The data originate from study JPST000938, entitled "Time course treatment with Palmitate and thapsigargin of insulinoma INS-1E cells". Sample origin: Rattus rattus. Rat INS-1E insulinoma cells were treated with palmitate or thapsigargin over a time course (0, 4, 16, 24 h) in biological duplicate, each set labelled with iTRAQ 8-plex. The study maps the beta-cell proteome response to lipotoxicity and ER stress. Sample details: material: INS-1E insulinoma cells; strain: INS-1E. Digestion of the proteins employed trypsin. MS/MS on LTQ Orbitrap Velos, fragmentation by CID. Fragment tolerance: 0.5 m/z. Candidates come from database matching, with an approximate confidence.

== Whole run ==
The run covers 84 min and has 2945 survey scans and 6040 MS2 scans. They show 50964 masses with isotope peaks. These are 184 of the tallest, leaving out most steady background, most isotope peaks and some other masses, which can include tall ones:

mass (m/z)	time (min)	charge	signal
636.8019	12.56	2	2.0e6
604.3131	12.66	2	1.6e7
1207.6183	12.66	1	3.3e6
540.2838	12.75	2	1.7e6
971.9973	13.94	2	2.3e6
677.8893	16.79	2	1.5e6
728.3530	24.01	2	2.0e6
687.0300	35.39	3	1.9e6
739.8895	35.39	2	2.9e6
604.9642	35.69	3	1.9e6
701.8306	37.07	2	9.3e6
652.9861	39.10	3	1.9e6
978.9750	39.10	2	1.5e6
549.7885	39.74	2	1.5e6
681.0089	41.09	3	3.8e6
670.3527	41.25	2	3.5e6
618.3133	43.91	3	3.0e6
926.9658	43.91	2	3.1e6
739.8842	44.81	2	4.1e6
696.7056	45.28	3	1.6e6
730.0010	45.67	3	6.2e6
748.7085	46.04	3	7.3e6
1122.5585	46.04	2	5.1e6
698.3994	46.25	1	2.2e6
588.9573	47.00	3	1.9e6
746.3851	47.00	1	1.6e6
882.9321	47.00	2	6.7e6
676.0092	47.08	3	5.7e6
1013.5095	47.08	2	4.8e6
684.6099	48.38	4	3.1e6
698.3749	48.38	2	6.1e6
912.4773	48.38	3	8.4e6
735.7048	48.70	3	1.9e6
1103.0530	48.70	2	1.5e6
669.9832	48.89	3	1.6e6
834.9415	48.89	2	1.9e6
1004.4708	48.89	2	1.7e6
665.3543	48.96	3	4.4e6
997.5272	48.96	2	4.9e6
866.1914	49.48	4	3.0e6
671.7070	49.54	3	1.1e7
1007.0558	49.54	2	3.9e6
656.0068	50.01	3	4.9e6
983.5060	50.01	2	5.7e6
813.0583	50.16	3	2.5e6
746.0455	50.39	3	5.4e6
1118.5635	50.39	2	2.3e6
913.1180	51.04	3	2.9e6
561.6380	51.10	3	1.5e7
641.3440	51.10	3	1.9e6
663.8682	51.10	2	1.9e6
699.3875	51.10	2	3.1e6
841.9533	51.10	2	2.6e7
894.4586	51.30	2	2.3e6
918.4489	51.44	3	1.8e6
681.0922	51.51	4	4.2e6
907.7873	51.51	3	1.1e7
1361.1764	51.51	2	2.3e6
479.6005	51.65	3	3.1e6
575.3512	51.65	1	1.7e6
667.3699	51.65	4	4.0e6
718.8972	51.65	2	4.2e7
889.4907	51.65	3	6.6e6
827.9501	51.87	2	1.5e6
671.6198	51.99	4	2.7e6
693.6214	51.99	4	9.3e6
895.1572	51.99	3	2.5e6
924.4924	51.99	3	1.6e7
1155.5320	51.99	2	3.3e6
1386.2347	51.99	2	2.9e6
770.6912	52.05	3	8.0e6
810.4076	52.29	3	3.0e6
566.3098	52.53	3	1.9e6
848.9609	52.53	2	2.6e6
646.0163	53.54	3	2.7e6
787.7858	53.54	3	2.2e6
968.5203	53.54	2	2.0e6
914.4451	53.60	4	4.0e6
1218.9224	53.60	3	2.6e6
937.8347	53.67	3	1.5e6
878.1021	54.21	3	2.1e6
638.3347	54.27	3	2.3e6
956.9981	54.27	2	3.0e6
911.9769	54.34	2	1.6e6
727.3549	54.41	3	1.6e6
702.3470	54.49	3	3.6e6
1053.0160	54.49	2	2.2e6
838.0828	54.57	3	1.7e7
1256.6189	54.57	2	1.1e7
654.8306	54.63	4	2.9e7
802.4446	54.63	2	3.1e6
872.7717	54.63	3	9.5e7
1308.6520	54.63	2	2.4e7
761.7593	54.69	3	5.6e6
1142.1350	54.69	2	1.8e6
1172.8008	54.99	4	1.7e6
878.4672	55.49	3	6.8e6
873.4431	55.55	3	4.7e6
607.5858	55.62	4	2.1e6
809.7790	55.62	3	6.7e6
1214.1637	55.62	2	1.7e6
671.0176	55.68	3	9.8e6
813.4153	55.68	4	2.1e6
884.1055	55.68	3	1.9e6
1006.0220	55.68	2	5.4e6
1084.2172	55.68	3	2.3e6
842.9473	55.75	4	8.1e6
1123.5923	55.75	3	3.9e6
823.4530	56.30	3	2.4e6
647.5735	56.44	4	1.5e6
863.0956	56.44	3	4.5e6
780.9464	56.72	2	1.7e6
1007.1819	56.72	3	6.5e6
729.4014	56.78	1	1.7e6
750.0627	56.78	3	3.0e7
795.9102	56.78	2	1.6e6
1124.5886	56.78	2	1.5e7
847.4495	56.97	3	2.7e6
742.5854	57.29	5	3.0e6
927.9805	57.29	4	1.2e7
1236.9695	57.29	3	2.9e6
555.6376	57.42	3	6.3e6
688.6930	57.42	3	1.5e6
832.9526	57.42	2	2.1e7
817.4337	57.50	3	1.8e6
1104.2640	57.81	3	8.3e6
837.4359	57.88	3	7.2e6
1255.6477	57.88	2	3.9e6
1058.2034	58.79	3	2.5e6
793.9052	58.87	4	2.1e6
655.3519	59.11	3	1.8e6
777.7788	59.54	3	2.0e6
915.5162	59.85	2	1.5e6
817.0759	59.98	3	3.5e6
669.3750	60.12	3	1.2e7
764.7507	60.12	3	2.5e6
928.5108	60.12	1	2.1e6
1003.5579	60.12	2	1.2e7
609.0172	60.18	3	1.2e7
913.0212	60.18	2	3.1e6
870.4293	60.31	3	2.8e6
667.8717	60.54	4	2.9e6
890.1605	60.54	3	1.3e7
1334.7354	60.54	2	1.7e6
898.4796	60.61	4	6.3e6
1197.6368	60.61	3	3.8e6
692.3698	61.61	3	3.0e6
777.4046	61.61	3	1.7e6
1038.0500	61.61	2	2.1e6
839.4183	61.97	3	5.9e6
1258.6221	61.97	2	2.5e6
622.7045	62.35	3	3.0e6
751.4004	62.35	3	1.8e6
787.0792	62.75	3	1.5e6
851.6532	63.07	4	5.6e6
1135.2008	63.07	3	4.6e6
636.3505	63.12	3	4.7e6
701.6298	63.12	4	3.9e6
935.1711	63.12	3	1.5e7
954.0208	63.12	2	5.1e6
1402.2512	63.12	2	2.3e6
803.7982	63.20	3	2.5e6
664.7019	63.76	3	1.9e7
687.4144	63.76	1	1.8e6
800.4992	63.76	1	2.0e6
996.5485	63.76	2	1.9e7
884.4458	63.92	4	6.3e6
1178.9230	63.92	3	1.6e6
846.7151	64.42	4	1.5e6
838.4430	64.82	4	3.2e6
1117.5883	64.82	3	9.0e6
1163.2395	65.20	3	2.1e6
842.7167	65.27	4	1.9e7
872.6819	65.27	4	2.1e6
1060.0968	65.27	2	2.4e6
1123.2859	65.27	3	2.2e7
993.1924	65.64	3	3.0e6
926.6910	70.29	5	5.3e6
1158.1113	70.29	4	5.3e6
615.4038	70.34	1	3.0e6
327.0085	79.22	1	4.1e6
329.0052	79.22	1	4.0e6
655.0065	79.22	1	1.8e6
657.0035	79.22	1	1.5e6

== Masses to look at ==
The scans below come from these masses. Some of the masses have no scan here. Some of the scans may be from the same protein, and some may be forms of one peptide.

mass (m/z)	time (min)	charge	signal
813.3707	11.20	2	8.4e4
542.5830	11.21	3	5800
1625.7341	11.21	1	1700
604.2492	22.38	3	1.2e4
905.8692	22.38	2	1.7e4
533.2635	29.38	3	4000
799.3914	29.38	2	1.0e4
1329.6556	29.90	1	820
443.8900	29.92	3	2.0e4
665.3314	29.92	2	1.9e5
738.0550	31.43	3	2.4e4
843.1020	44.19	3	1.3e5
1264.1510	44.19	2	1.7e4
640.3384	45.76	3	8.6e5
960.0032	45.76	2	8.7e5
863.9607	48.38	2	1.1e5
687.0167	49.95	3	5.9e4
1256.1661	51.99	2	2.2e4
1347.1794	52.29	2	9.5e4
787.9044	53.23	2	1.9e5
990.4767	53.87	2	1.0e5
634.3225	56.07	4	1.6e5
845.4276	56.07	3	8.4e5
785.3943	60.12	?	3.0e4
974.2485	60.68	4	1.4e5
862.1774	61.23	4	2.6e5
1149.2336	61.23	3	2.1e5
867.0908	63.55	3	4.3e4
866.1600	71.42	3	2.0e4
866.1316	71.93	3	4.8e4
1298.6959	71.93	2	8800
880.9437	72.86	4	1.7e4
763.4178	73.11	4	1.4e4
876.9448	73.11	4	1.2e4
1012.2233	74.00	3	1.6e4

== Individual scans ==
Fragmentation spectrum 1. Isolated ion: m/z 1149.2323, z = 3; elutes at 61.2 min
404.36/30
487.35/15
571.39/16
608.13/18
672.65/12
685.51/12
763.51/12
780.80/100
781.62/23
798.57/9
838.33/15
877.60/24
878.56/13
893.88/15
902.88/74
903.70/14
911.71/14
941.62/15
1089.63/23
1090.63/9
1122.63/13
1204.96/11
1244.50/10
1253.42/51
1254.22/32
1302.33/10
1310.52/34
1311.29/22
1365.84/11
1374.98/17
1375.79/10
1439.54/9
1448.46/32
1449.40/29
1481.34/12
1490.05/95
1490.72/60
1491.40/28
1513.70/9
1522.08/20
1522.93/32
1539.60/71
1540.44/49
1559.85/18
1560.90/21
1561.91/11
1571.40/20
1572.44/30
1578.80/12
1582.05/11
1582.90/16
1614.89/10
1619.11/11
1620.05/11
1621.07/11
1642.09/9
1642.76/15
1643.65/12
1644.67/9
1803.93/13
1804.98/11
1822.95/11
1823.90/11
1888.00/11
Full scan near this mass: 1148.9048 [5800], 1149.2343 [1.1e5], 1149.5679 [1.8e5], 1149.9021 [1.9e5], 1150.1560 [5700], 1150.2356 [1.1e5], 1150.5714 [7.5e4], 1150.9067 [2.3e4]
Best candidate: (+304.21)-VM(+15.99)FENPDFQVDEDSEEFRLLNPLVSR
Assignment confidence: near certain, 99%
From: Nucleolar protein 10 (Nol10, Q66H99, Rattus norvegicus)
Marked peaks: 404.36 is b1, 571.39 is y5, 608.13 is y10++, 672.65 is y11++, 685.51 is y6, 780.80 is y13++, 798.57 is y7, 838.33 is y14++, 902.88 is y15++, 911.71 is y8, 941.62 is b5, 1204.96 is y20++, 1253.42 is y21++, 1310.52 is y22++, 1365.84 is y23-H2O++, 1374.98 is y23++, 1448.46 is y24++, 1522.08 is y25++, 1559.85 is y13, 1560.90 is y13 M+1, 1642.76 is b11, 1643.65 is b11 M+1, 1803.93 is y15, 1804.98 is y15 M+1

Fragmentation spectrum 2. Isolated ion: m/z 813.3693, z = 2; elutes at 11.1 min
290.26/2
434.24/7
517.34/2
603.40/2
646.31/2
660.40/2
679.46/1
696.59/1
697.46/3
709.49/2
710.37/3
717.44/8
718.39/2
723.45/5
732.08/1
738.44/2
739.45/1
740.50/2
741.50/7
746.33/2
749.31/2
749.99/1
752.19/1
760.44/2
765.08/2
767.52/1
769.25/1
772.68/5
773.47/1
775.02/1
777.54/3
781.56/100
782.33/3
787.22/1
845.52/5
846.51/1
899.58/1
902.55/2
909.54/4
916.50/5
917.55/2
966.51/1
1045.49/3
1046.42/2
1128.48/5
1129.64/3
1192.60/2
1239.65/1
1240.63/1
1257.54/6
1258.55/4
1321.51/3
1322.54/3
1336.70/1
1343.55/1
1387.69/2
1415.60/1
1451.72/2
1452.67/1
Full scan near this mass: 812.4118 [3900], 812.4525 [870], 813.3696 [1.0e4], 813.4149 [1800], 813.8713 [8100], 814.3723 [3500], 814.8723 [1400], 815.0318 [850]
Best candidate: (+304.21)-EM(+15.99)EAQGGPSEDR
Assignment confidence: near certain, 99%
From: WD repeat domain 33 (Wdr33, A0ABK0M9S0, Rattus norvegicus)
Marked peaks: 290.26 is y2, 434.24 is b1, 603.40 is y5, 660.40 is y6, 710.37 is b3, 717.44 is y7, 718.39 is y7 M+1, 781.56 is b4, 845.52 is y8, 846.51 is y8 M+1, 909.54 is b5, 916.50 is y9, 917.55 is y9 M+1, 966.51 is b6, 1045.49 is y10, 1046.42 is y10 M+1, 1336.70 is b10, 1451.72 is b11, 1452.67 is b11 M+1

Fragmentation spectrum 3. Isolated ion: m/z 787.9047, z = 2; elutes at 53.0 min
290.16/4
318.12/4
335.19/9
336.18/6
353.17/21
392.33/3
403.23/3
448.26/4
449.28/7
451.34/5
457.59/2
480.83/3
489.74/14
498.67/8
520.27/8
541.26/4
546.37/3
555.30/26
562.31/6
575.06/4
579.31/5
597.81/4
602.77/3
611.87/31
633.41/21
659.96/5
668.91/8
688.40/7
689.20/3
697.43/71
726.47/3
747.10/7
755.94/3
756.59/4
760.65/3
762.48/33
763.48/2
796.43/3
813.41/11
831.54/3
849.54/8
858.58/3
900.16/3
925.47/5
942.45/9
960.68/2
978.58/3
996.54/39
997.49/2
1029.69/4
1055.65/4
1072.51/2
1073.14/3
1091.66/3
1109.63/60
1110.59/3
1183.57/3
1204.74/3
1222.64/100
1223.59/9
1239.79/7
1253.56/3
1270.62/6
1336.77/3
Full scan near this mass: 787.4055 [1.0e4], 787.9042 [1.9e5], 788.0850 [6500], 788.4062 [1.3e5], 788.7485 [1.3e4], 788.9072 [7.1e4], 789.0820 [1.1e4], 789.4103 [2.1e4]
Best candidate: (+304.21)-SQIESM(+15.99)LINGY
Assignment confidence: near certain, 99%
From: T-complex protein 1 subunit alpha (Tcp1, P28480, Rattus norvegicus)
Marked peaks: 335.19 is y3-H2O, 353.17 is y3, 392.33 is b1, 448.26 is y4-H2O, 449.28 is y4-NH3, 520.27 is b2, 562.31 is y5-NH3, 579.31 is y5, 633.41 is b3, 726.47 is y6, 762.48 is b4, 763.48 is b4 M+1, 796.43 is y7-NH3, 813.41 is y7, 831.54 is b5-H2O, 849.54 is b5, 925.47 is y8-NH3, 942.45 is y8, 978.58 is b6-H2O, 996.54 is b6, 997.49 is b6 M+1, 1055.65 is y9, 1091.66 is b7-H2O, 1109.63 is b7, 1110.59 is b7 M+1, 1183.57 is y10, 1204.74 is b8-H2O, 1222.64 is b8, 1223.59 is b8 M+1, 1336.77 is b9

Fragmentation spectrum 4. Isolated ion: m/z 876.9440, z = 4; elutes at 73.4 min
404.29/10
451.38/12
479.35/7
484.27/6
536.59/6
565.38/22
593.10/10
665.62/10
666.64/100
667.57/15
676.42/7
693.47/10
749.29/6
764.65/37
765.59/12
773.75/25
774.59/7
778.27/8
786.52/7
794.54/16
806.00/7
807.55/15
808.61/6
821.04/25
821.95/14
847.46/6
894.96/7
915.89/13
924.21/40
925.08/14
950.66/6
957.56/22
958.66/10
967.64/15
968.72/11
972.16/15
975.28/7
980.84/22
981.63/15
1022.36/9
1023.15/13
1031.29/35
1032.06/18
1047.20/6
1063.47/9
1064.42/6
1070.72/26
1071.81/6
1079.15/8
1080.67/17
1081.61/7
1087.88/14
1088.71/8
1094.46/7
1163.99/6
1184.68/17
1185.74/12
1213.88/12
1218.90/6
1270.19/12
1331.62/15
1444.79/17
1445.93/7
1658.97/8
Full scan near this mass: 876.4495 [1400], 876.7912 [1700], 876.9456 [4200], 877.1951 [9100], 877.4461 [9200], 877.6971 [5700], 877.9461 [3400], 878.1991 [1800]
Best candidate: (+304.21)-VFDQYLNFITLEEDM(+15.99)FVLC(+57.02)NQNK(+304.21)
Assignment confidence: near certain, 99%
From: Sec1 family domain-containing protein 1 (Scfd1, Q62991, Rattus norvegicus)
Marked peaks: 404.29 is b1, 451.38 is y1, 479.35 is b5++, 484.27 is y5++, 565.38 is y2, 593.10 is b7++, 666.64 is b3 or b8++, 676.42 is y3-NH3, 693.47 is y3, 773.75 is b10++, 794.54 is b4, 807.55 is y4, 808.61 is y4 M+1, 821.04 is b11-H2O++, 924.21 is y12++, 957.56 is b5, 958.66 is b5 M+1, 967.64 is y5, 968.72 is y5 M+1, 980.84 is y13++, 1031.29 is y14++, 1070.72 is b6, 1071.81 is b6 M+1, 1080.67 is y6, 1081.61 is y6 M+1, 1087.88 is y15++, 1163.99 is b16++, 1184.68 is b7, 1185.74 is b7 M+1, 1331.62 is b8, 1444.79 is b9, 1445.93 is b9 M+1, 1658.97 is b11

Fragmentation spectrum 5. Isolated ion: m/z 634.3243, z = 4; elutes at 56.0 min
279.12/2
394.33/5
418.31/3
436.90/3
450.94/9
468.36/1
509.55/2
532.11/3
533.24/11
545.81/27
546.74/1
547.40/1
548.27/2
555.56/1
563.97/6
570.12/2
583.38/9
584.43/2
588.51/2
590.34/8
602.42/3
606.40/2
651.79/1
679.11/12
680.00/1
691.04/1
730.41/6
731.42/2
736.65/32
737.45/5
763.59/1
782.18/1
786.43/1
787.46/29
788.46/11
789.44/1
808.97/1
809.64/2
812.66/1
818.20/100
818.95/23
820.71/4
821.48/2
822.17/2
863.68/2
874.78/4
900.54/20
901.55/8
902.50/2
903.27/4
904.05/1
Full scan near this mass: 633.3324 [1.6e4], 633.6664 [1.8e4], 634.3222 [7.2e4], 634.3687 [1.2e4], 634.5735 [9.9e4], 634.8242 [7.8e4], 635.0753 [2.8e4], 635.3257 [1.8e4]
Best candidate: (+304.21)-YDFGIYDDDPEIITLERR
Assignment confidence: near certain, 99%
From: DnaJ homolog subfamily C member 10 (Dnajc10, Q498R3, Rattus norvegicus)
Marked peaks: 450.94 is y7++ or b5++, 545.81 is y13+++, 563.97 is y9++, 583.38 is b2, 584.43 is b2 M+1, 679.11 is y11++, 730.41 is b3, 731.42 is b3 M+1, 736.65 is y12++, 787.46 is b4 or y6, 818.20 is y13++ or b11++, 900.54 is b5 or y7, 903.27 is y15++

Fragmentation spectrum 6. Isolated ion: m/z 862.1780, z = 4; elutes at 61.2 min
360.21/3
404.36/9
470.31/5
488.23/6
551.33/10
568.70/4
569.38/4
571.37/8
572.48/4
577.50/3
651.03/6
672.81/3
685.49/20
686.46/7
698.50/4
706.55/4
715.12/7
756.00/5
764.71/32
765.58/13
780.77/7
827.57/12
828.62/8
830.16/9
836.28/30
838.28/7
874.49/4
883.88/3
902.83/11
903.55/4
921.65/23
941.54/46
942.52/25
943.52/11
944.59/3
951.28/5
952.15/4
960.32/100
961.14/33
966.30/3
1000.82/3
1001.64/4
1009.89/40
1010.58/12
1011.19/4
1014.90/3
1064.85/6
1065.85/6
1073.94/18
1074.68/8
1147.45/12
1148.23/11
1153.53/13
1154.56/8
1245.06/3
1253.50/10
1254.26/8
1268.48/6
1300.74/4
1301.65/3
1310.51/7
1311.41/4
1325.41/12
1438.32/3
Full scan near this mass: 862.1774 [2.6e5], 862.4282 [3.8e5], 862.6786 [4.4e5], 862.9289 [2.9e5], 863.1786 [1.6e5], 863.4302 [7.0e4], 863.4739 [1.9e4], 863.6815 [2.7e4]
Same neutral mass as scan 1, at another charge and at about the same time. Shared peaks include that scan's b1, b5, y5, y6, y15++ and y21++.
Best candidate: (+304.21)-VM(+15.99)FENPDFQVDEDSEEFRLLNPLVSR
Assignment confidence: near certain, 99%
From: Nucleolar protein 10 (Nol10, Q66H99, Rattus norvegicus)
Marked peaks: 404.36 is b1, 551.33 is b2, 571.37 is y5, 572.48 is y5 M+1, 685.49 is y6, 686.46 is y6 M+1, 698.50 is b3, 827.57 is b4, 828.62 is b4 M+1, 902.83 is y15++, 941.54 is b5, 942.52 is b5 M+1, 960.32 is y16++, 1009.89 is y17++, 1010.58 is a6, 1073.94 is y18++, 1147.45 is y19++, 1153.53 is b7, 1154.56 is b7 M+1, 1253.50 is y21++, 1300.74 is b8, 1301.65 is b8 M+1, 1438.32 is b21++

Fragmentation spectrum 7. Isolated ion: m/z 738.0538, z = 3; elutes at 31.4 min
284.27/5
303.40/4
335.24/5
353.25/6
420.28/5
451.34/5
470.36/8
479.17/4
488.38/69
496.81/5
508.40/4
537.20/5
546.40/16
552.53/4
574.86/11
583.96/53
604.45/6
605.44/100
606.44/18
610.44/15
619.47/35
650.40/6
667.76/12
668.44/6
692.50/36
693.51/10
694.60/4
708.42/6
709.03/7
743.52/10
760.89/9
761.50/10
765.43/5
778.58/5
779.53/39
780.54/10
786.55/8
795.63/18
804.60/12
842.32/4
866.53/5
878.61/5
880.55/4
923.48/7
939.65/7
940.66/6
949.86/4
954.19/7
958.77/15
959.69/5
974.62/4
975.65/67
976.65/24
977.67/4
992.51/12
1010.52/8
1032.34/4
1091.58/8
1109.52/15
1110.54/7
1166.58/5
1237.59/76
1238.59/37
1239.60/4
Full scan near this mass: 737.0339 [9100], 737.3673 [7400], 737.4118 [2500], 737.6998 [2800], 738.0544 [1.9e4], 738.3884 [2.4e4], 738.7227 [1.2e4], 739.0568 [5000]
Best candidate: (+304.21)-DTEDTGSVGAPVSSPGK(+304.21)
Assignment confidence: near certain, 99%
From: Solute carrier family 52, riboflavin transporter, member 3 (Slc52a3, Q4FZU9, Rattus norvegicus)
Marked peaks: 303.40 is y3++, 420.28 is b1, 451.34 is y1, 488.38 is y7++, 508.40 is y2, 546.40 is b8-H2O++, 552.53 is y9++, 574.86 is b9-H2O++, 583.96 is b9++, 605.44 is y3, 606.44 is y3 M+1, 610.44 is b10-H2O++, 619.47 is b10++, 650.40 is b3, 667.76 is b11++, 692.50 is y4, 693.51 is y4 M+1, 708.42 is b12-H2O++, 760.89 is b13++, 765.43 is b4, 779.53 is y5, 780.54 is y5 M+1, 795.63 is b14-H2O++, 804.60 is b14++, 866.53 is b5, 878.61 is y6, 923.48 is b6, 975.65 is y7, 976.65 is y7 M+1, 992.51 is b7-H2O, 1010.52 is b7, 1091.58 is b8-H2O, 1109.52 is b8, 1110.54 is b8 M+1, 1166.58 is b9, 1237.59 is b10, 1238.59 is b10 M+1

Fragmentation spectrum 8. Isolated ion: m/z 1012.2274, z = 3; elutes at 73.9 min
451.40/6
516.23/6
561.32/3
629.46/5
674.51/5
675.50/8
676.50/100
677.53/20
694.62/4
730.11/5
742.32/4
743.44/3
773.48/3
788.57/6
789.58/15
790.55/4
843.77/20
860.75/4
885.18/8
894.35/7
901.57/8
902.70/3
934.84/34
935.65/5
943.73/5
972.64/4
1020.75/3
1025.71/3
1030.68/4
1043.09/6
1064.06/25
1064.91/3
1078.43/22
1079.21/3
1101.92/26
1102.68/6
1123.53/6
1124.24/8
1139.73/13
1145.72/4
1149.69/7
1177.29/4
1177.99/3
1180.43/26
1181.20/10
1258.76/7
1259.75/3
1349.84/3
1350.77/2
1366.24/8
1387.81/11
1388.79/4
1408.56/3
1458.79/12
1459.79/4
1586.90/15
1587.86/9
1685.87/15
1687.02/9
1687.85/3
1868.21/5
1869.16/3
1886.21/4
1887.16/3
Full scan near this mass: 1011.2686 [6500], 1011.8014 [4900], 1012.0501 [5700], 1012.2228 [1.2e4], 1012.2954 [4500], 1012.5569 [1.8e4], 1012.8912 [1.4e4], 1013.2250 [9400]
Best candidate: (+304.21)-IQEIIEDLEAQVTVEC(+57.02)AIPQK(+304.21)
Assignment confidence: near certain, 99%
From: a variant or close relative of Vigilin (Hdlbp, Q9Z1A6, Rattus norvegicus)
Marked peaks: 451.40 is y1, 561.32 is y2-H2O, 676.50 is y3, 677.53 is y3 M+1, 730.11 is b10++, 788.57 is b4, 789.58 is y4, 790.55 is y4 M+1, 843.77 is b12++, 885.18 is b13-H2O++, 901.57 is b5, 902.70 is b5 M+1, 934.84 is b14-H2O++, 943.73 is b14++, 1020.75 is y6, 1030.68 is b6, 1123.53 is b17++, 1124.24 is y17++, 1145.72 is b7, 1149.69 is y7, 1180.43 is b18++ or y18++, 1258.76 is b8, 1259.75 is b8 M+1, 1349.84 is y9, 1350.77 is y9 M+1, 1387.81 is b9, 1388.79 is b9 M+1, 1458.79 is b10, 1459.79 is b10 M+1, 1586.90 is b11, 1587.86 is b11 M+1, 1685.87 is b12, 1687.02 is b12 M+1, 1886.21 is b14, 1887.16 is b14 M+1

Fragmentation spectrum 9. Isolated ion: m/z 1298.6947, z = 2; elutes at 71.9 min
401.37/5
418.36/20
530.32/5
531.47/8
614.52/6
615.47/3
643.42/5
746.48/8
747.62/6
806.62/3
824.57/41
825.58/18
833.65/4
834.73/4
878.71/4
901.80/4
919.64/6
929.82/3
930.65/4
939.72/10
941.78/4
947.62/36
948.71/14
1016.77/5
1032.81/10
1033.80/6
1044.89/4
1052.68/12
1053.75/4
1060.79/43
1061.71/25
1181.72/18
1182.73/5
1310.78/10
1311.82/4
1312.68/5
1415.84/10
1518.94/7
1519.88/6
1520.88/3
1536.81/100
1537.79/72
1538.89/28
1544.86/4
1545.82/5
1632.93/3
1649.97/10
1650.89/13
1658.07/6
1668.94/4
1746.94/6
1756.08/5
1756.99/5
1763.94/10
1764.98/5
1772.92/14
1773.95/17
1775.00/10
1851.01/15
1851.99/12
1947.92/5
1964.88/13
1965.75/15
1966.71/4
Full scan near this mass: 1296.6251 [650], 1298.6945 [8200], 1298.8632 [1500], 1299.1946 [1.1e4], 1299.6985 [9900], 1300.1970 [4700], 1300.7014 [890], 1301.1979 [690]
Best candidate: (+304.21)-ILTNSNLPEEELDFFEILR
Assignment confidence: near certain, 99%
From: poly(A)-specific ribonuclease (Cnot7, A0ABZ3NNN6, Rattus norvegicus)
Marked peaks: 401.37 is y3, 418.36 is b1, 530.32 is y4, 531.47 is b2, 614.52 is b3-H2O, 746.48 is b4, 806.62 is y6-H2O, 824.57 is y6, 825.58 is y6 M+1, 833.65 is b5, 919.64 is a6, 930.65 is b6-NH3, 939.72 is y7, 947.62 is b6, 948.71 is b6 M+1, 1032.81 is a7, 1052.68 is y8, 1053.75 is y8 M+1, 1060.79 is b7, 1061.71 is b7 M+1, 1181.72 is y9, 1182.73 is y9 M+1, 1310.78 is y10, 1311.82 is y10 M+1, 1415.84 is b10, 1518.94 is y12-H2O, 1536.81 is y12, 1537.79 is y12 M+1, 1544.86 is b11, 1545.82 is b11 M+1, 1632.93 is y13-NH3, 1649.97 is y13, 1650.89 is y13 M+1, 1658.07 is b12, 1746.94 is y14-NH3, 1756.08 is b13-NH3, 1756.99 is b13-NH3 M+1, 1763.94 is y14, 1764.98 is y14 M+1, 1772.92 is b13, 1773.95 is b13 M+1, 1851.01 is y15, 1851.99 is y15 M+1, 1947.92 is y16-NH3, 1964.88 is y16, 1965.75 is y16 M+1

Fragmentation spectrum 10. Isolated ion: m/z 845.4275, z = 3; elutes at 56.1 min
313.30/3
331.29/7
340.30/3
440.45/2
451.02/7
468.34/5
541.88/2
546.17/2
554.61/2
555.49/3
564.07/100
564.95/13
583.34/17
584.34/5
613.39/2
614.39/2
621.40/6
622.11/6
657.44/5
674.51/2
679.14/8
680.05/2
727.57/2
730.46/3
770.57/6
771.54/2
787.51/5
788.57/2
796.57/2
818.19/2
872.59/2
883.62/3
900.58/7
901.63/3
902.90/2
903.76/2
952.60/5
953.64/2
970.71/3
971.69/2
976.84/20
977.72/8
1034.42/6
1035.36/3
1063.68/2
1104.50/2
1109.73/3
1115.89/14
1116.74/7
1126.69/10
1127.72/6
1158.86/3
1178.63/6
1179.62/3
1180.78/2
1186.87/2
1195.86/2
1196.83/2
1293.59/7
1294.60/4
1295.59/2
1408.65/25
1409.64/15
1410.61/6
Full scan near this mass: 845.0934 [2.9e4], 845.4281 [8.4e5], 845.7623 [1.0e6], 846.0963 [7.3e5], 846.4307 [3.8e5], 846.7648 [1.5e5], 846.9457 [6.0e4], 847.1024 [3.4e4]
The same neutral mass as scan 5, at another charge and at about the same time. The peaks in common include scan 5's b2, b3, y9++, y11++ and y15++.
Best candidate: (+304.21)-YDFGIYDDDPEIITLERR
Assignment confidence: near certain, 99%
From: DnaJ homolog subfamily C member 10 (Dnajc10, Q498R3, Rattus norvegicus)
Marked peaks: 313.30 is y2-H2O, 331.29 is y2, 468.34 is b1, 564.07 is y9++, 583.34 is b2, 584.34 is b2 M+1, 621.40 is y10++, 657.44 is y5-NH3, 674.51 is y5, 679.14 is y11++, 730.46 is b3, 770.57 is y6-NH3, 771.54 is y6-NH3 M+1, 902.90 is y15++, 976.84 is y16++, 1063.68 is b6, 1126.69 is y9, 1127.72 is y9 M+1, 1178.63 is b7, 1179.62 is b7 M+1, 1293.59 is b8, 1294.60 is b8 M+1, 1408.65 is b9, 1409.64 is b9 M+1

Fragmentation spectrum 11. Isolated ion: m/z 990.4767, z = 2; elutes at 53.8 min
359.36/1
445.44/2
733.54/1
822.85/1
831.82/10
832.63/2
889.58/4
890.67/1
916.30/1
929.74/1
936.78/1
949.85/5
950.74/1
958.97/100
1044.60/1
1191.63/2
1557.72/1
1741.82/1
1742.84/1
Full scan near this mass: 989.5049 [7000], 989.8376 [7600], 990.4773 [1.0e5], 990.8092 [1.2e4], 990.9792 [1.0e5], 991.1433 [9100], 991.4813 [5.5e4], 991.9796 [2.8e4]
Best candidate: (+42.01)-M(+15.99)EGPLSVFGDRSTGEAIR
Assignment confidence: toss-up, 60%
From: T-complex protein 1 subunit alpha (Tcp1, P28480, Rattus norvegicus), if the peptide is right
Marked peaks: 359.36 is y3, 445.44 is a4, 733.54 is y7, 831.82 is y16++, 889.58 is y8, 890.67 is y8 M+1

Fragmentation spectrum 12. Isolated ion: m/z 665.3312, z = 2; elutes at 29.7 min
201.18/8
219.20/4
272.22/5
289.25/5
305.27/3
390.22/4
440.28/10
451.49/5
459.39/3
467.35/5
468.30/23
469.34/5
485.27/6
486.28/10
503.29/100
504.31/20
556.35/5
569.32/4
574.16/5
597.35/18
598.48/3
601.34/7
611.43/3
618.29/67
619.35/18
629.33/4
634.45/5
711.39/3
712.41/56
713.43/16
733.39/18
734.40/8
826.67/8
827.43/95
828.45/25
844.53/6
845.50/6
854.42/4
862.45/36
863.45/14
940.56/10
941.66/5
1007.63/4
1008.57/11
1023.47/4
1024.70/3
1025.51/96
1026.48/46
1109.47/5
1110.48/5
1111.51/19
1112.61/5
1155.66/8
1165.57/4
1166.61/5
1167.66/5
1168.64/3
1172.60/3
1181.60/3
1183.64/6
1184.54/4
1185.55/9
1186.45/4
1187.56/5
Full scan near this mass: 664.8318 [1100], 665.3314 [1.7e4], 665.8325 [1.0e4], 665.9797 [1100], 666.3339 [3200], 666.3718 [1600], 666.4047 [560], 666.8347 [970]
Best candidate: (+304.21)-YEDDITNR
Assignment confidence: near certain, 99%
From: Vacuolar protein sorting 13 homolog A (Vps13a, A0A8I5ZVN0, Rattus norvegicus)
Marked peaks: 272.22 is y2-NH3, 289.25 is y2, 390.22 is y3, 440.28 is a1, 468.30 is b1, 469.34 is b1 M+1, 485.27 is y4-H2O, 486.28 is y4-NH3, 503.29 is y4, 504.31 is y4 M+1, 569.32 is a2, 597.35 is b2, 598.48 is b2 M+1, 601.34 is y5-NH3, 618.29 is y5, 619.35 is y5 M+1, 712.41 is b3, 713.43 is b3 M+1, 733.39 is y6, 734.40 is y6 M+1, 827.43 is b4, 828.45 is b4 M+1, 845.50 is y7-NH3, 862.45 is y7, 863.45 is y7 M+1, 940.56 is b5, 941.66 is b5 M+1, 1023.47 is b6-H2O, 1155.66 is b7

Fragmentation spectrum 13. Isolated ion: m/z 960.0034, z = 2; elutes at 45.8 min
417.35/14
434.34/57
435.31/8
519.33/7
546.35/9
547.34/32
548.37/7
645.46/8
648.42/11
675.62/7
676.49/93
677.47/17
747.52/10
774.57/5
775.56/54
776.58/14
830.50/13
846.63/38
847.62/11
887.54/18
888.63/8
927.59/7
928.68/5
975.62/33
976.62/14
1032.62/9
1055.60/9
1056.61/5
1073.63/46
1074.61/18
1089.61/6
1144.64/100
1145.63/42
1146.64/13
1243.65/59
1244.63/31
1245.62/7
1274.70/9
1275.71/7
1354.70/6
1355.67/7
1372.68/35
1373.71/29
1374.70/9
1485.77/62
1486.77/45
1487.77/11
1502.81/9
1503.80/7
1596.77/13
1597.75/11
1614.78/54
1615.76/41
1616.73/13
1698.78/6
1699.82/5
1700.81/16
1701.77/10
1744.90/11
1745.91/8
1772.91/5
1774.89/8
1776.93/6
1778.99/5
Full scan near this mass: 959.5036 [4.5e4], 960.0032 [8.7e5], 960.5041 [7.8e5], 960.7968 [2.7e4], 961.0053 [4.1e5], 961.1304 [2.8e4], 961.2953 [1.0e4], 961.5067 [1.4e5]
Best candidate: (+304.21)-ELEVAEGGGQVELER
Assignment confidence: near certain, 99%
From: Hsp90 co-chaperone Cdc37 (Cdc37, Q63692, Rattus norvegicus)
Marked peaks: 417.35 is y3, 434.34 is b1, 519.33 is a2, 546.35 is y4, 547.34 is b2, 548.37 is b2 M+1, 645.46 is y5, 648.42 is a3, 676.49 is b3, 677.47 is b3 M+1, 747.52 is a4, 775.56 is b4, 776.58 is b4 M+1, 830.50 is y7, 846.63 is b5, 847.62 is b5 M+1, 887.54 is y8, 888.63 is y8 M+1, 927.59 is y9-NH3, 928.68 is y9-NH3 M+1, 975.62 is b6, 976.62 is b6 M+1, 1032.62 is b7, 1055.60 is y10-H2O, 1073.63 is y10, 1074.61 is y10 M+1, 1089.61 is b8, 1144.64 is y11, 1145.63 is y11 M+1, 1243.65 is y12, 1244.63 is y12 M+1, 1274.70 is b10, 1275.71 is b10 M+1, 1354.70 is y13-H2O, 1355.67 is y13-NH3, 1372.68 is y13, 1485.77 is y14, 1486.77 is y14 M+1, 1502.81 is b12, 1503.80 is b12 M+1, 1744.90 is b14, 1745.91 is b14 M+1

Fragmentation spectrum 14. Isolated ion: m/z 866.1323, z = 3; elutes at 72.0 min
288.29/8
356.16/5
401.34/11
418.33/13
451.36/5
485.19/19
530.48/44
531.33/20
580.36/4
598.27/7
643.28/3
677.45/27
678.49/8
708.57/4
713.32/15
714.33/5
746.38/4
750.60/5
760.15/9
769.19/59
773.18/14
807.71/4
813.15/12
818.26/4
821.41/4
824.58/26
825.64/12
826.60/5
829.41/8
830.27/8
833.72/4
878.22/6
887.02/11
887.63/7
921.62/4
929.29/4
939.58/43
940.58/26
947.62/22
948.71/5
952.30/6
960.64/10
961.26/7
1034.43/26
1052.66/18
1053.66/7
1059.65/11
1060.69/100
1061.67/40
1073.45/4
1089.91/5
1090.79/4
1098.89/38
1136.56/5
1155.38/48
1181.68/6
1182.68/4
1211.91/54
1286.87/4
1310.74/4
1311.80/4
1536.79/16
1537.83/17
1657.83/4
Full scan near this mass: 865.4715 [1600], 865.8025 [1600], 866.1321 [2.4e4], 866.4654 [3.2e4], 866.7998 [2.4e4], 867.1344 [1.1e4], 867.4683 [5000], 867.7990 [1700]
The same neutral mass as scan 9, at another charge and at about the same time. The peaks in common include scan 9's y3, y4, y6, y7, y8, y9, y10 and y12.
Best candidate: (+304.21)-ILTNSNLPEEELDFFEILR
Assignment confidence: near certain, 99%
From: poly(A)-specific ribonuclease (Cnot7, A0ABZ3NNN6, Rattus norvegicus)
Marked peaks: 288.29 is y2, 401.34 is y3, 418.33 is b1, 530.48 is y4, 531.33 is y4 M+1, 677.45 is y5, 678.49 is y5 M+1, 708.57 is b10++, 746.38 is b4, 760.15 is y12-H2O++, 769.19 is y12++, 773.18 is b11++, 824.58 is y6, 829.41 is b12++, 878.22 is b13-H2O++, 887.02 is b13++, 921.62 is y7-H2O, 939.58 is y7, 940.58 is y7 M+1, 947.62 is b6, 948.71 is b6 M+1, 960.64 is b14++, 1034.43 is b15++, 1052.66 is y8, 1053.66 is y8 M+1, 1060.69 is b7, 1061.67 is b7 M+1, 1098.89 is b16++, 1155.38 is b17++, 1181.68 is y9, 1182.68 is y9 M+1, 1211.91 is b18++, 1286.87 is b9, 1310.74 is y10, 1536.79 is y12, 1537.83 is y12 M+1, 1657.83 is b12

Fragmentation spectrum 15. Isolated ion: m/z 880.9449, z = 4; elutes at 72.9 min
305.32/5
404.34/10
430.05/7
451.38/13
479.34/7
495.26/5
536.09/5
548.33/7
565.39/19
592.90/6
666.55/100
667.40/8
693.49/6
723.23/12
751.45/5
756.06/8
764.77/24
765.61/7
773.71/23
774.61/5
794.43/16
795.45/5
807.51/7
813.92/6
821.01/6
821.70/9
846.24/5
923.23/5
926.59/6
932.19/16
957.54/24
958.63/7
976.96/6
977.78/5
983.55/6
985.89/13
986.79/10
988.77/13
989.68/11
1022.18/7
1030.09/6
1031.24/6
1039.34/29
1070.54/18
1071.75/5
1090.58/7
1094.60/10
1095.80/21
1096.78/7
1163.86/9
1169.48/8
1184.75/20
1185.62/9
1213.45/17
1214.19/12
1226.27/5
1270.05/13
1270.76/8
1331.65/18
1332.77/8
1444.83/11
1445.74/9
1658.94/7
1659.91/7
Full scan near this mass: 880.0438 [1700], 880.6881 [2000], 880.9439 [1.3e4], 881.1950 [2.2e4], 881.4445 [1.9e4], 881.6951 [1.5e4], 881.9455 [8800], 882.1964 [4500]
Relative to scan 4, the neutral mass is about 16.00 Da heavier. Recurring here: that scan's b8, b9, b10++, b11, y1, y2, y3 and y4. Moved by the same mass, divided by the ion's charge: that scan's y12++ to 932.19, y13++ to 988.77, y14++ to 1039.34, y15++ to 1095.80.
Best candidate: (+304.21)-VFDQYLNFITLEEDM(+31.99)FVLC(+57.02)NQNK(+304.21)
Assignment confidence: likely, 80%
From: Sec1 family domain-containing protein 1 (Scfd1, Q62991, Rattus norvegicus), if the peptide is right
Marked peaks: 404.34 is b1, 451.38 is y1, 479.34 is b5++, 548.33 is y2-NH3, 565.39 is y2, 592.90 is b7++, 666.55 is b3 or b8++, 693.49 is y3, 723.23 is b9++, 773.71 is b10++, 794.43 is b4, 795.45 is b4 M+1, 807.51 is y4, 821.01 is b11-H2O++, 932.19 is y12++, 957.54 is b5, 958.63 is b5 M+1, 988.77 is y13++, 1030.09 is y14-H2O++, 1039.34 is y14++, 1070.54 is b6, 1095.80 is y15++, 1184.75 is b7, 1185.62 is b7 M+1, 1226.27 is y17++, 1331.65 is b8, 1332.77 is b8 M+1, 1444.83 is b9, 1445.74 is b9 M+1, 1658.94 is b11, 1659.91 is b11 M+1

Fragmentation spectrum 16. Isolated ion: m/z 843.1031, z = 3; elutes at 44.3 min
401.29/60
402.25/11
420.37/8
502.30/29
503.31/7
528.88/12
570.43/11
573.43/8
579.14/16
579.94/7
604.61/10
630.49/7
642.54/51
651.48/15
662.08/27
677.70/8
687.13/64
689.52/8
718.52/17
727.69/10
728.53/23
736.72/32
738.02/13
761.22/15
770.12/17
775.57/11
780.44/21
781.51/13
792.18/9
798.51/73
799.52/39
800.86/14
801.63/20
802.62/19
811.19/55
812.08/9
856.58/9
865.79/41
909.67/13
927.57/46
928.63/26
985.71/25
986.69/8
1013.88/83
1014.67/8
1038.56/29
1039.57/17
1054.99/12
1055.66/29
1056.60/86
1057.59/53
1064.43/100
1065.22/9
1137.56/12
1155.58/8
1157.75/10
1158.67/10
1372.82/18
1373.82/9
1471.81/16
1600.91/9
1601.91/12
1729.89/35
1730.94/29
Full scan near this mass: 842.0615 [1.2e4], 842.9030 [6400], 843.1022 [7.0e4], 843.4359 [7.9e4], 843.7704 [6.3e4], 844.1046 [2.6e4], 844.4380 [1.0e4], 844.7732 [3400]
Best candidate: (+304.21)-DLGQGPLATSGAVEEPQATPER
Assignment confidence: near certain, 99%
From: AT hook containing transcription factor 1 (Ahctf1, A0A0G2K160, Rattus norvegicus)
Marked peaks: 401.29 is y3, 402.25 is y3 M+1, 420.37 is b1, 502.30 is y4, 503.31 is y4 M+1, 528.88 is y9++ or b8++, 573.43 is y5, 642.54 is y12++, 651.48 is b11++, 687.13 is b12++, 718.52 is b4, 727.69 is b13-H2O++ or y14-H2O++, 736.72 is b13++ or y14++, 775.57 is b5, 780.44 is y7-H2O, 792.18 is b14-H2O++, 798.51 is y7, 799.52 is y7 M+1, 800.86 is b14++, 856.58 is b15-H2O++, 865.79 is b15++, 927.57 is y8, 928.63 is y8 M+1, 985.71 is b7, 986.69 is b7 M+1, 1013.88 is b18++, 1038.56 is y9-H2O, 1054.99 is y21++ or b19-H2O++, 1056.60 is y9, 1057.59 is y9 M+1, 1064.43 is b19++, 1137.56 is y10-H2O, 1155.58 is y10, 1157.75 is b9, 1372.82 is b12, 1373.82 is b12 M+1, 1471.81 is y14, 1600.91 is b14, 1729.89 is b15, 1730.94 is b15 M+1

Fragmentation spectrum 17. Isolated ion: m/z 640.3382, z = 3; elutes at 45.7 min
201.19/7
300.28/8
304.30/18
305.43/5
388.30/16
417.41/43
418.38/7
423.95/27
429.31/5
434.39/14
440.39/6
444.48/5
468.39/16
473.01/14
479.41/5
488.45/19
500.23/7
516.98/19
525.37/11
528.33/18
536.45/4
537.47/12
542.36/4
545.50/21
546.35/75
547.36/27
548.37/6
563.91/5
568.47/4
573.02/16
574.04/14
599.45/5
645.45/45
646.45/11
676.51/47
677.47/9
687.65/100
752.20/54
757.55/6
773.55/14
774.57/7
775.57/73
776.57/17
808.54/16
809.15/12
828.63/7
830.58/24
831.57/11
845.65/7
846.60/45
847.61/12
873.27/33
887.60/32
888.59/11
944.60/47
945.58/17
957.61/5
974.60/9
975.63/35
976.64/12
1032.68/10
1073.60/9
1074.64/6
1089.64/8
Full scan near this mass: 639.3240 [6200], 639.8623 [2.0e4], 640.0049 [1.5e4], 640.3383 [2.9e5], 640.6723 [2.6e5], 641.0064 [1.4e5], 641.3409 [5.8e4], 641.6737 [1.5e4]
The same neutral mass as scan 13, at another charge and at about the same time. Recurring here: scan 13's b7, b8, y3, y4, y5, y7, y8 and y10.
Best candidate: (+304.21)-ELEVAEGGGQVELER
Assignment confidence: near certain, 99%
From: Hsp90 co-chaperone Cdc37 (Cdc37, Q63692, Rattus norvegicus)
Marked peaks: 304.30 is y2, 388.30 is b4++, 417.41 is y3, 418.38 is y3 M+1, 423.95 is b5++, 434.39 is b1, 444.48 is y8++, 473.01 is y9++, 488.45 is b6++, 516.98 is b7++, 528.33 is y10-H2O++ or y4-H2O, 536.45 is b8-H2O++, 537.47 is y10++, 545.50 is b8++, 546.35 is y4, 563.91 is y11-H2O++, 573.02 is y11++, 645.45 is y5, 646.45 is y5 M+1, 676.51 is b3, 677.47 is b3 M+1, 687.65 is b11++, 752.20 is b12++, 757.55 is b4-H2O, 773.55 is y6, 774.57 is y6 M+1, 775.57 is b4, 776.57 is b4 M+1, 808.54 is b13++, 828.63 is b5-H2O, 830.58 is y7, 831.57 is y7 M+1, 846.60 is b5, 847.61 is b5 M+1, 873.27 is b14++, 887.60 is y8, 888.59 is y8 M+1, 944.60 is y9, 945.58 is y9 M+1, 957.61 is b6-H2O, 975.63 is b6, 976.64 is b6 M+1, 1032.68 is b7, 1073.60 is y10, 1074.64 is y10 M+1, 1089.64 is b8

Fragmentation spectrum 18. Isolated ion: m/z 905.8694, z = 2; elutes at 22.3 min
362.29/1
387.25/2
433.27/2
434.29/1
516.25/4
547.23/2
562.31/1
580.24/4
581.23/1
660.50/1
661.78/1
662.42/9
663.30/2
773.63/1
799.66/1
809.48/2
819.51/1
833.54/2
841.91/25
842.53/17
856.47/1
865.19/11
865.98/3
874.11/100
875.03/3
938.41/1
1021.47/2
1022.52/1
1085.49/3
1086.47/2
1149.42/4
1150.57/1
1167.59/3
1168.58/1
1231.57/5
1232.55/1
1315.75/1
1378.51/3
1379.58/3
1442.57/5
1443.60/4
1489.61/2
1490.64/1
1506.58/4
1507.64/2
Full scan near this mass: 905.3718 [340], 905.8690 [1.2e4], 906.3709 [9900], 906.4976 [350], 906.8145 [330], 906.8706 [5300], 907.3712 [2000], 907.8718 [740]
Best candidate: (+304.21)-GANDFM(+15.99)C(+57.02)DEM(+15.99)ER
Assignment confidence: very likely, 90%
From: T-complex protein 1 subunit alpha (Tcp1, P28480, Rattus norvegicus)
Marked peaks: 362.29 is b1, 580.24 is y4, 581.23 is y4 M+1, 662.42 is b4, 663.30 is b4 M+1, 809.48 is b5, 1149.42 is y8, 1150.57 is y8 M+1, 1231.57 is b8, 1232.55 is b8 M+1, 1378.51 is y10, 1489.61 is b10-H2O

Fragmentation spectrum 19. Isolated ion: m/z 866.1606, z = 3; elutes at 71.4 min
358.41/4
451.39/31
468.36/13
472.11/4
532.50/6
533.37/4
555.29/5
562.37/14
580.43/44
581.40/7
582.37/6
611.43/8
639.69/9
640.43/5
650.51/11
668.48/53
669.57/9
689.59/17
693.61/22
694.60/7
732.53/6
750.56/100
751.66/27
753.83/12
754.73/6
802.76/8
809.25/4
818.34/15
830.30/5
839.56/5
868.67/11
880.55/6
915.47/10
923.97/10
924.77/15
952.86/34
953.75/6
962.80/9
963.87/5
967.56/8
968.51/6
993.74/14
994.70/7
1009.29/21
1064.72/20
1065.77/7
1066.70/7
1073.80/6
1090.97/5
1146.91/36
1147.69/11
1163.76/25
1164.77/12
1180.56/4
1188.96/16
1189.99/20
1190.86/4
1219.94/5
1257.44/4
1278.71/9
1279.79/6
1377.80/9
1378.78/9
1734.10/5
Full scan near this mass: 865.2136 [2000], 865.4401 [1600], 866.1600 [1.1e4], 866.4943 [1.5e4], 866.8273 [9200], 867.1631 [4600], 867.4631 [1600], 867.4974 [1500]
Best candidate: (+304.21)-YSIPDLAVDVEQVIGLEK(+304.21)
Assignment confidence: near certain, 99%
From: Rap guanine nucleotide exchange factor 2 (Rapgef2, F1M386, Rattus norvegicus)
Marked peaks: 451.39 is y1, 468.36 is b1, 555.29 is b2, 562.37 is y2-H2O, 580.43 is y2, 581.40 is y2 M+1, 639.69 is b9++, 650.51 is b3-H2O, 668.48 is b3, 669.57 is b3 M+1, 689.59 is b10++, 693.61 is y3, 694.60 is y3 M+1, 732.53 is y4-H2O, 750.56 is y4, 751.66 is y4 M+1, 753.83 is b11++, 802.76 is y12++, 809.25 is b12-H2O++, 818.34 is b12++, 880.55 is b5, 923.97 is b14++, 952.86 is b15++, 962.80 is y6, 963.87 is y6 M+1, 993.74 is b6, 994.70 is b6 M+1, 1009.29 is b16++, 1064.72 is b7, 1065.77 is b7 M+1, 1163.76 is b8, 1164.77 is b8 M+1, 1219.94 is y8, 1278.71 is b9, 1279.79 is b9 M+1, 1377.80 is b10, 1378.78 is b10 M+1, 1734.10 is b13

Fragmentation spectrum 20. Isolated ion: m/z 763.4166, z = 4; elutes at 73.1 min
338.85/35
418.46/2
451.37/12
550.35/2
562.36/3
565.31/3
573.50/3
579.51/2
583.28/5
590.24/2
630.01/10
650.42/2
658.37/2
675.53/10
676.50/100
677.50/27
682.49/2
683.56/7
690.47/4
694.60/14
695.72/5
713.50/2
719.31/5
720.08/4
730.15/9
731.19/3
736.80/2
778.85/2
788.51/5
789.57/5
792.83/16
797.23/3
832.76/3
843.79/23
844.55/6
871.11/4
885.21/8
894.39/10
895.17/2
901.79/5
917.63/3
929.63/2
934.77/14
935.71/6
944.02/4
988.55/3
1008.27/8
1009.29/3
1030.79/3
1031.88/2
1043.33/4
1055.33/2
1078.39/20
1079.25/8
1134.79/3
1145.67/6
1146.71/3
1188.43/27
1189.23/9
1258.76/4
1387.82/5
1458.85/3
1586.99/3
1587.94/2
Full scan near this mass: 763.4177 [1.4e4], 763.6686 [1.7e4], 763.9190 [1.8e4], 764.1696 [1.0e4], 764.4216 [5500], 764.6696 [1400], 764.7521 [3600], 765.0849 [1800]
Best candidate: unidentified

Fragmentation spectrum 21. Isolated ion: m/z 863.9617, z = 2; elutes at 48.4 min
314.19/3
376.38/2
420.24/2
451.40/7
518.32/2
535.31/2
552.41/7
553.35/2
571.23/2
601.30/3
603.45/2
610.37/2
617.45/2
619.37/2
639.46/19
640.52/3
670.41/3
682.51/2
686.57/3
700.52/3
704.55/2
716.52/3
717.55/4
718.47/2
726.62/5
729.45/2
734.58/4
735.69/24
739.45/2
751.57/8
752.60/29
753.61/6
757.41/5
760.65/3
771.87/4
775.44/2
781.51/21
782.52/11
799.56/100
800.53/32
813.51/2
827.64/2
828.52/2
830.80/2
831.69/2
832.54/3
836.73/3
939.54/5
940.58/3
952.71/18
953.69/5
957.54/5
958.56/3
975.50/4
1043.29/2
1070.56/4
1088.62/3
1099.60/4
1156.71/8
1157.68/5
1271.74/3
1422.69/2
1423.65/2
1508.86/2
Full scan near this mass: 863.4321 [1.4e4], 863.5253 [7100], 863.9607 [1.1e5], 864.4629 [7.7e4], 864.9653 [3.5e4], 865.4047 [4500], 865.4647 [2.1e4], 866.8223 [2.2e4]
Best candidate: not identified

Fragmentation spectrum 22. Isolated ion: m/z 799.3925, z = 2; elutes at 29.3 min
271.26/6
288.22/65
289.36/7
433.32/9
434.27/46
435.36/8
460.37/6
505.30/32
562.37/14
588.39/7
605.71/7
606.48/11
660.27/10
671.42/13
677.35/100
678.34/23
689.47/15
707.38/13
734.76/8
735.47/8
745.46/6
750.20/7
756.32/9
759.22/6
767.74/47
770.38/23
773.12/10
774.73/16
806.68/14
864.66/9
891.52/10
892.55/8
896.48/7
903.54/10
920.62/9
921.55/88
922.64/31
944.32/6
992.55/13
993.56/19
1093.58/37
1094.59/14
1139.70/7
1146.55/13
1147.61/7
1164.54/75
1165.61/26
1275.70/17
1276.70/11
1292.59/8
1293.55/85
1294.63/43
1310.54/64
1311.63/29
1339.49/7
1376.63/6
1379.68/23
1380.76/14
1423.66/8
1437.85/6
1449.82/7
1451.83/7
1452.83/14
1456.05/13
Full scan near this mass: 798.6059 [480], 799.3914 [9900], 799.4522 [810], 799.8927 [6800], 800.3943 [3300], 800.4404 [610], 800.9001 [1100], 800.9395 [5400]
Best candidate: (+304.21)-EATTVDC(+57.02)NDLR
Assignment confidence: near certain, 99%
From: Leucine-rich repeat neuronal protein 1 (Lrrn1, Q32Q07, Rattus norvegicus)
Marked peaks: 271.26 is y2-NH3, 288.22 is y2, 434.27 is b1, 435.36 is b1 M+1, 505.30 is b2, 588.39 is b3-H2O, 606.48 is b3, 660.27 is y5-NH3, 677.35 is y5, 678.34 is y5 M+1, 689.47 is b4-H2O, 707.38 is b4, 891.52 is y7, 903.54 is b6-H2O, 921.55 is b6, 922.64 is b6 M+1, 992.55 is y8, 1093.58 is y9, 1094.59 is y9 M+1, 1146.55 is y10-H2O, 1164.54 is y10, 1165.61 is y10 M+1, 1292.59 is b9-H2O, 1293.55 is b9-NH3, 1294.63 is b9-NH3 M+1, 1310.54 is b9, 1311.63 is b9 M+1, 1423.66 is b10

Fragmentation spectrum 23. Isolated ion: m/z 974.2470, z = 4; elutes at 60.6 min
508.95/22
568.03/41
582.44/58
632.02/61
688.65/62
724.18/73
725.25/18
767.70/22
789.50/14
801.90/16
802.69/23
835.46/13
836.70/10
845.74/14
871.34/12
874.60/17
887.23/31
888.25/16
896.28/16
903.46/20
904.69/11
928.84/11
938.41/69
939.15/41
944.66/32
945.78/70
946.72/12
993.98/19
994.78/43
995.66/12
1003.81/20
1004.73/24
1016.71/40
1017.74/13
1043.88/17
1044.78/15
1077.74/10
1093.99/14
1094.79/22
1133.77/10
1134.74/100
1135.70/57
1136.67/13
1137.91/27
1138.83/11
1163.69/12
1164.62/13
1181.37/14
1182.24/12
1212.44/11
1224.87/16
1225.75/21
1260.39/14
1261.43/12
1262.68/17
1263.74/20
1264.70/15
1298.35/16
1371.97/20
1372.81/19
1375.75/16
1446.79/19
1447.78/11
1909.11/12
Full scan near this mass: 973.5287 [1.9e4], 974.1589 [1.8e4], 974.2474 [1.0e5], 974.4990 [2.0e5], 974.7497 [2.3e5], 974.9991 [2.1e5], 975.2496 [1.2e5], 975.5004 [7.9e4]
Best candidate: (+304.21)-QQDLNIM(+15.99)VLASSSTVVM(+15.99)QDESFPAC(+57.02)K(+304.21)IEL
Assignment confidence: near certain, 99%
From: Microtubule-associated protein 1B (Map1b, P15205, Rattus norvegicus)
Marked peaks: 568.03 is y7++, 582.44 is b7++, 632.02 is b8++, 688.65 is b9++, 724.18 is b10++, 767.70 is b11++, 789.50 is b4, 871.34 is y12++, 896.28 is b14-H2O++, 903.46 is b5, 944.66 is y13++, 945.78 is b15-H2O++, 993.98 is y14++, 1016.71 is b6, 1017.74 is b6 M+1, 1043.88 is y15++, 1077.74 is b17++, 1093.99 is y16++, 1134.74 is y7, 1135.70 is y7 M+1, 1137.91 is y17++, 1163.69 is b7, 1181.37 is y18++, 1224.87 is y19++, 1260.39 is y20++, 1262.68 is b8, 1263.74 is b20++ or y8-H2O, 1298.35 is b21-H2O++, 1371.97 is b22-H2O++, 1375.75 is b9, 1446.79 is b10, 1447.78 is b10 M+1

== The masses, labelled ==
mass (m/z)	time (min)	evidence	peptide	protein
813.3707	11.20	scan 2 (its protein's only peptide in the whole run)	(+304.21)-EM(+15.99)EAQGGPSEDR	Wdr33 (rests on one peptide)
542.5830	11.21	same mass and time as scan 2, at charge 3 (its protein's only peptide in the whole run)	(+304.21)-EM(+15.99)EAQGGPSEDR	Wdr33 (rests on one peptide)
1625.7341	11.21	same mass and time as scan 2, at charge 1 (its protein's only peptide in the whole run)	(+304.21)-EM(+15.99)EAQGGPSEDR	Wdr33 (rests on one peptide)
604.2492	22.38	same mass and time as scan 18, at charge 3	(+304.21)-GANDFM(+15.99)C(+57.02)DEM(+15.99)ER	Tcp1
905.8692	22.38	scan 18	(+304.21)-GANDFM(+15.99)C(+57.02)DEM(+15.99)ER	Tcp1
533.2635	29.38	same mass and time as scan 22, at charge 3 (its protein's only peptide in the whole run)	(+304.21)-EATTVDC(+57.02)NDLR	Lrrn1 (rests on one peptide)
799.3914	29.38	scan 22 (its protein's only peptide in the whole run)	(+304.21)-EATTVDC(+57.02)NDLR	Lrrn1 (rests on one peptide)
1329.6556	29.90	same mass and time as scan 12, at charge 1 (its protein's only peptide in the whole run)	(+304.21)-YEDDITNR	Vps13a (rests on one peptide)
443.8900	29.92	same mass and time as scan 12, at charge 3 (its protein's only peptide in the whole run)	(+304.21)-YEDDITNR	Vps13a (rests on one peptide)
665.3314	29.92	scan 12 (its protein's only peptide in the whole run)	(+304.21)-YEDDITNR	Vps13a (rests on one peptide)
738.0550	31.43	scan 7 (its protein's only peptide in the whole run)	(+304.21)-DTEDTGSVGAPVSSPGK(+304.21)	Slc52a3 (rests on one peptide)
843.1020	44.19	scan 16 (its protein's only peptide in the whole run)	(+304.21)-DLGQGPLATSGAVEEPQATPER	Ahctf1 (rests on one peptide)
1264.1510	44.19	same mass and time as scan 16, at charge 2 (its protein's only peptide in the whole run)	(+304.21)-DLGQGPLATSGAVEEPQATPER	Ahctf1 (rests on one peptide)
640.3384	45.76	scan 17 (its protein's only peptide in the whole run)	(+304.21)-ELEVAEGGGQVELER	Cdc37 (rests on one peptide)
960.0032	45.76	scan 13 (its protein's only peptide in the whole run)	(+304.21)-ELEVAEGGGQVELER	Cdc37 (rests on one peptide)
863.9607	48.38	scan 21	not assigned	-
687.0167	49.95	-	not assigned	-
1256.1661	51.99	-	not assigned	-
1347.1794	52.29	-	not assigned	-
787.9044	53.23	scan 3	(+304.21)-SQIESM(+15.99)LINGY	Tcp1
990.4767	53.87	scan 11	(+42.01)-M(+15.99)EGPLSVFGDRSTGEAIR (uncertain)	Tcp1, if the peptide is right
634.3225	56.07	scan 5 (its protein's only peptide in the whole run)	(+304.21)-YDFGIYDDDPEIITLERR	Dnajc10 (rests on one peptide)
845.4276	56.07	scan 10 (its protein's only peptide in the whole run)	(+304.21)-YDFGIYDDDPEIITLERR	Dnajc10 (rests on one peptide)
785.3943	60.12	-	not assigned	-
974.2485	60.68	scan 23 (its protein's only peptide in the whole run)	(+304.21)-QQDLNIM(+15.99)VLASSSTVVM(+15.99)QDESFPAC(+57.02)K(+304.21)IEL	Map1b (rests on one peptide)
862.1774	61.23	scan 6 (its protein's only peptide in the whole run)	(+304.21)-VM(+15.99)FENPDFQVDEDSEEFRLLNPLVSR	Nol10 (rests on one peptide)
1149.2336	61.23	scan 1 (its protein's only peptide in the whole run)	(+304.21)-VM(+15.99)FENPDFQVDEDSEEFRLLNPLVSR	Nol10 (rests on one peptide)
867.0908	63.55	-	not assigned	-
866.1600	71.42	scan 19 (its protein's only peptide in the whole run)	(+304.21)-YSIPDLAVDVEQVIGLEK(+304.21)	Rapgef2 (rests on one peptide)
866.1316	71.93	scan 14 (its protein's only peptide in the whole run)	(+304.21)-ILTNSNLPEEELDFFEILR	Cnot7 (rests on one peptide)
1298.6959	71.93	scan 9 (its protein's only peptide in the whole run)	(+304.21)-ILTNSNLPEEELDFFEILR	Cnot7 (rests on one peptide)
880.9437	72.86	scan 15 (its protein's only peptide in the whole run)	(+304.21)-VFDQYLNFITLEEDM(+31.99)FVLC(+57.02)NQNK(+304.21) (uncertain)	Scfd1, if the peptide is right (rests on one peptide)
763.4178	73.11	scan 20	not assigned	-
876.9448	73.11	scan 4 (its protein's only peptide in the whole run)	(+304.21)-VFDQYLNFITLEEDM(+15.99)FVLC(+57.02)NQNK(+304.21)	Scfd1 (rests on one peptide)
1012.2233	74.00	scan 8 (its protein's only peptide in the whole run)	(+304.21)-IQEIIEDLEAQVTVEC(+57.02)AIPQK(+304.21)	a variant or close relative of Hdlbp (rests on one peptide)

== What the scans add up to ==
- Scans 3 and 18: 2 peptides of T-complex protein 1 subunit alpha (Tcp1, P28480, Rattus norvegicus). These scans cover residues 204-214 and 379-390 of its 556 residues. Scan 11 may belong here too.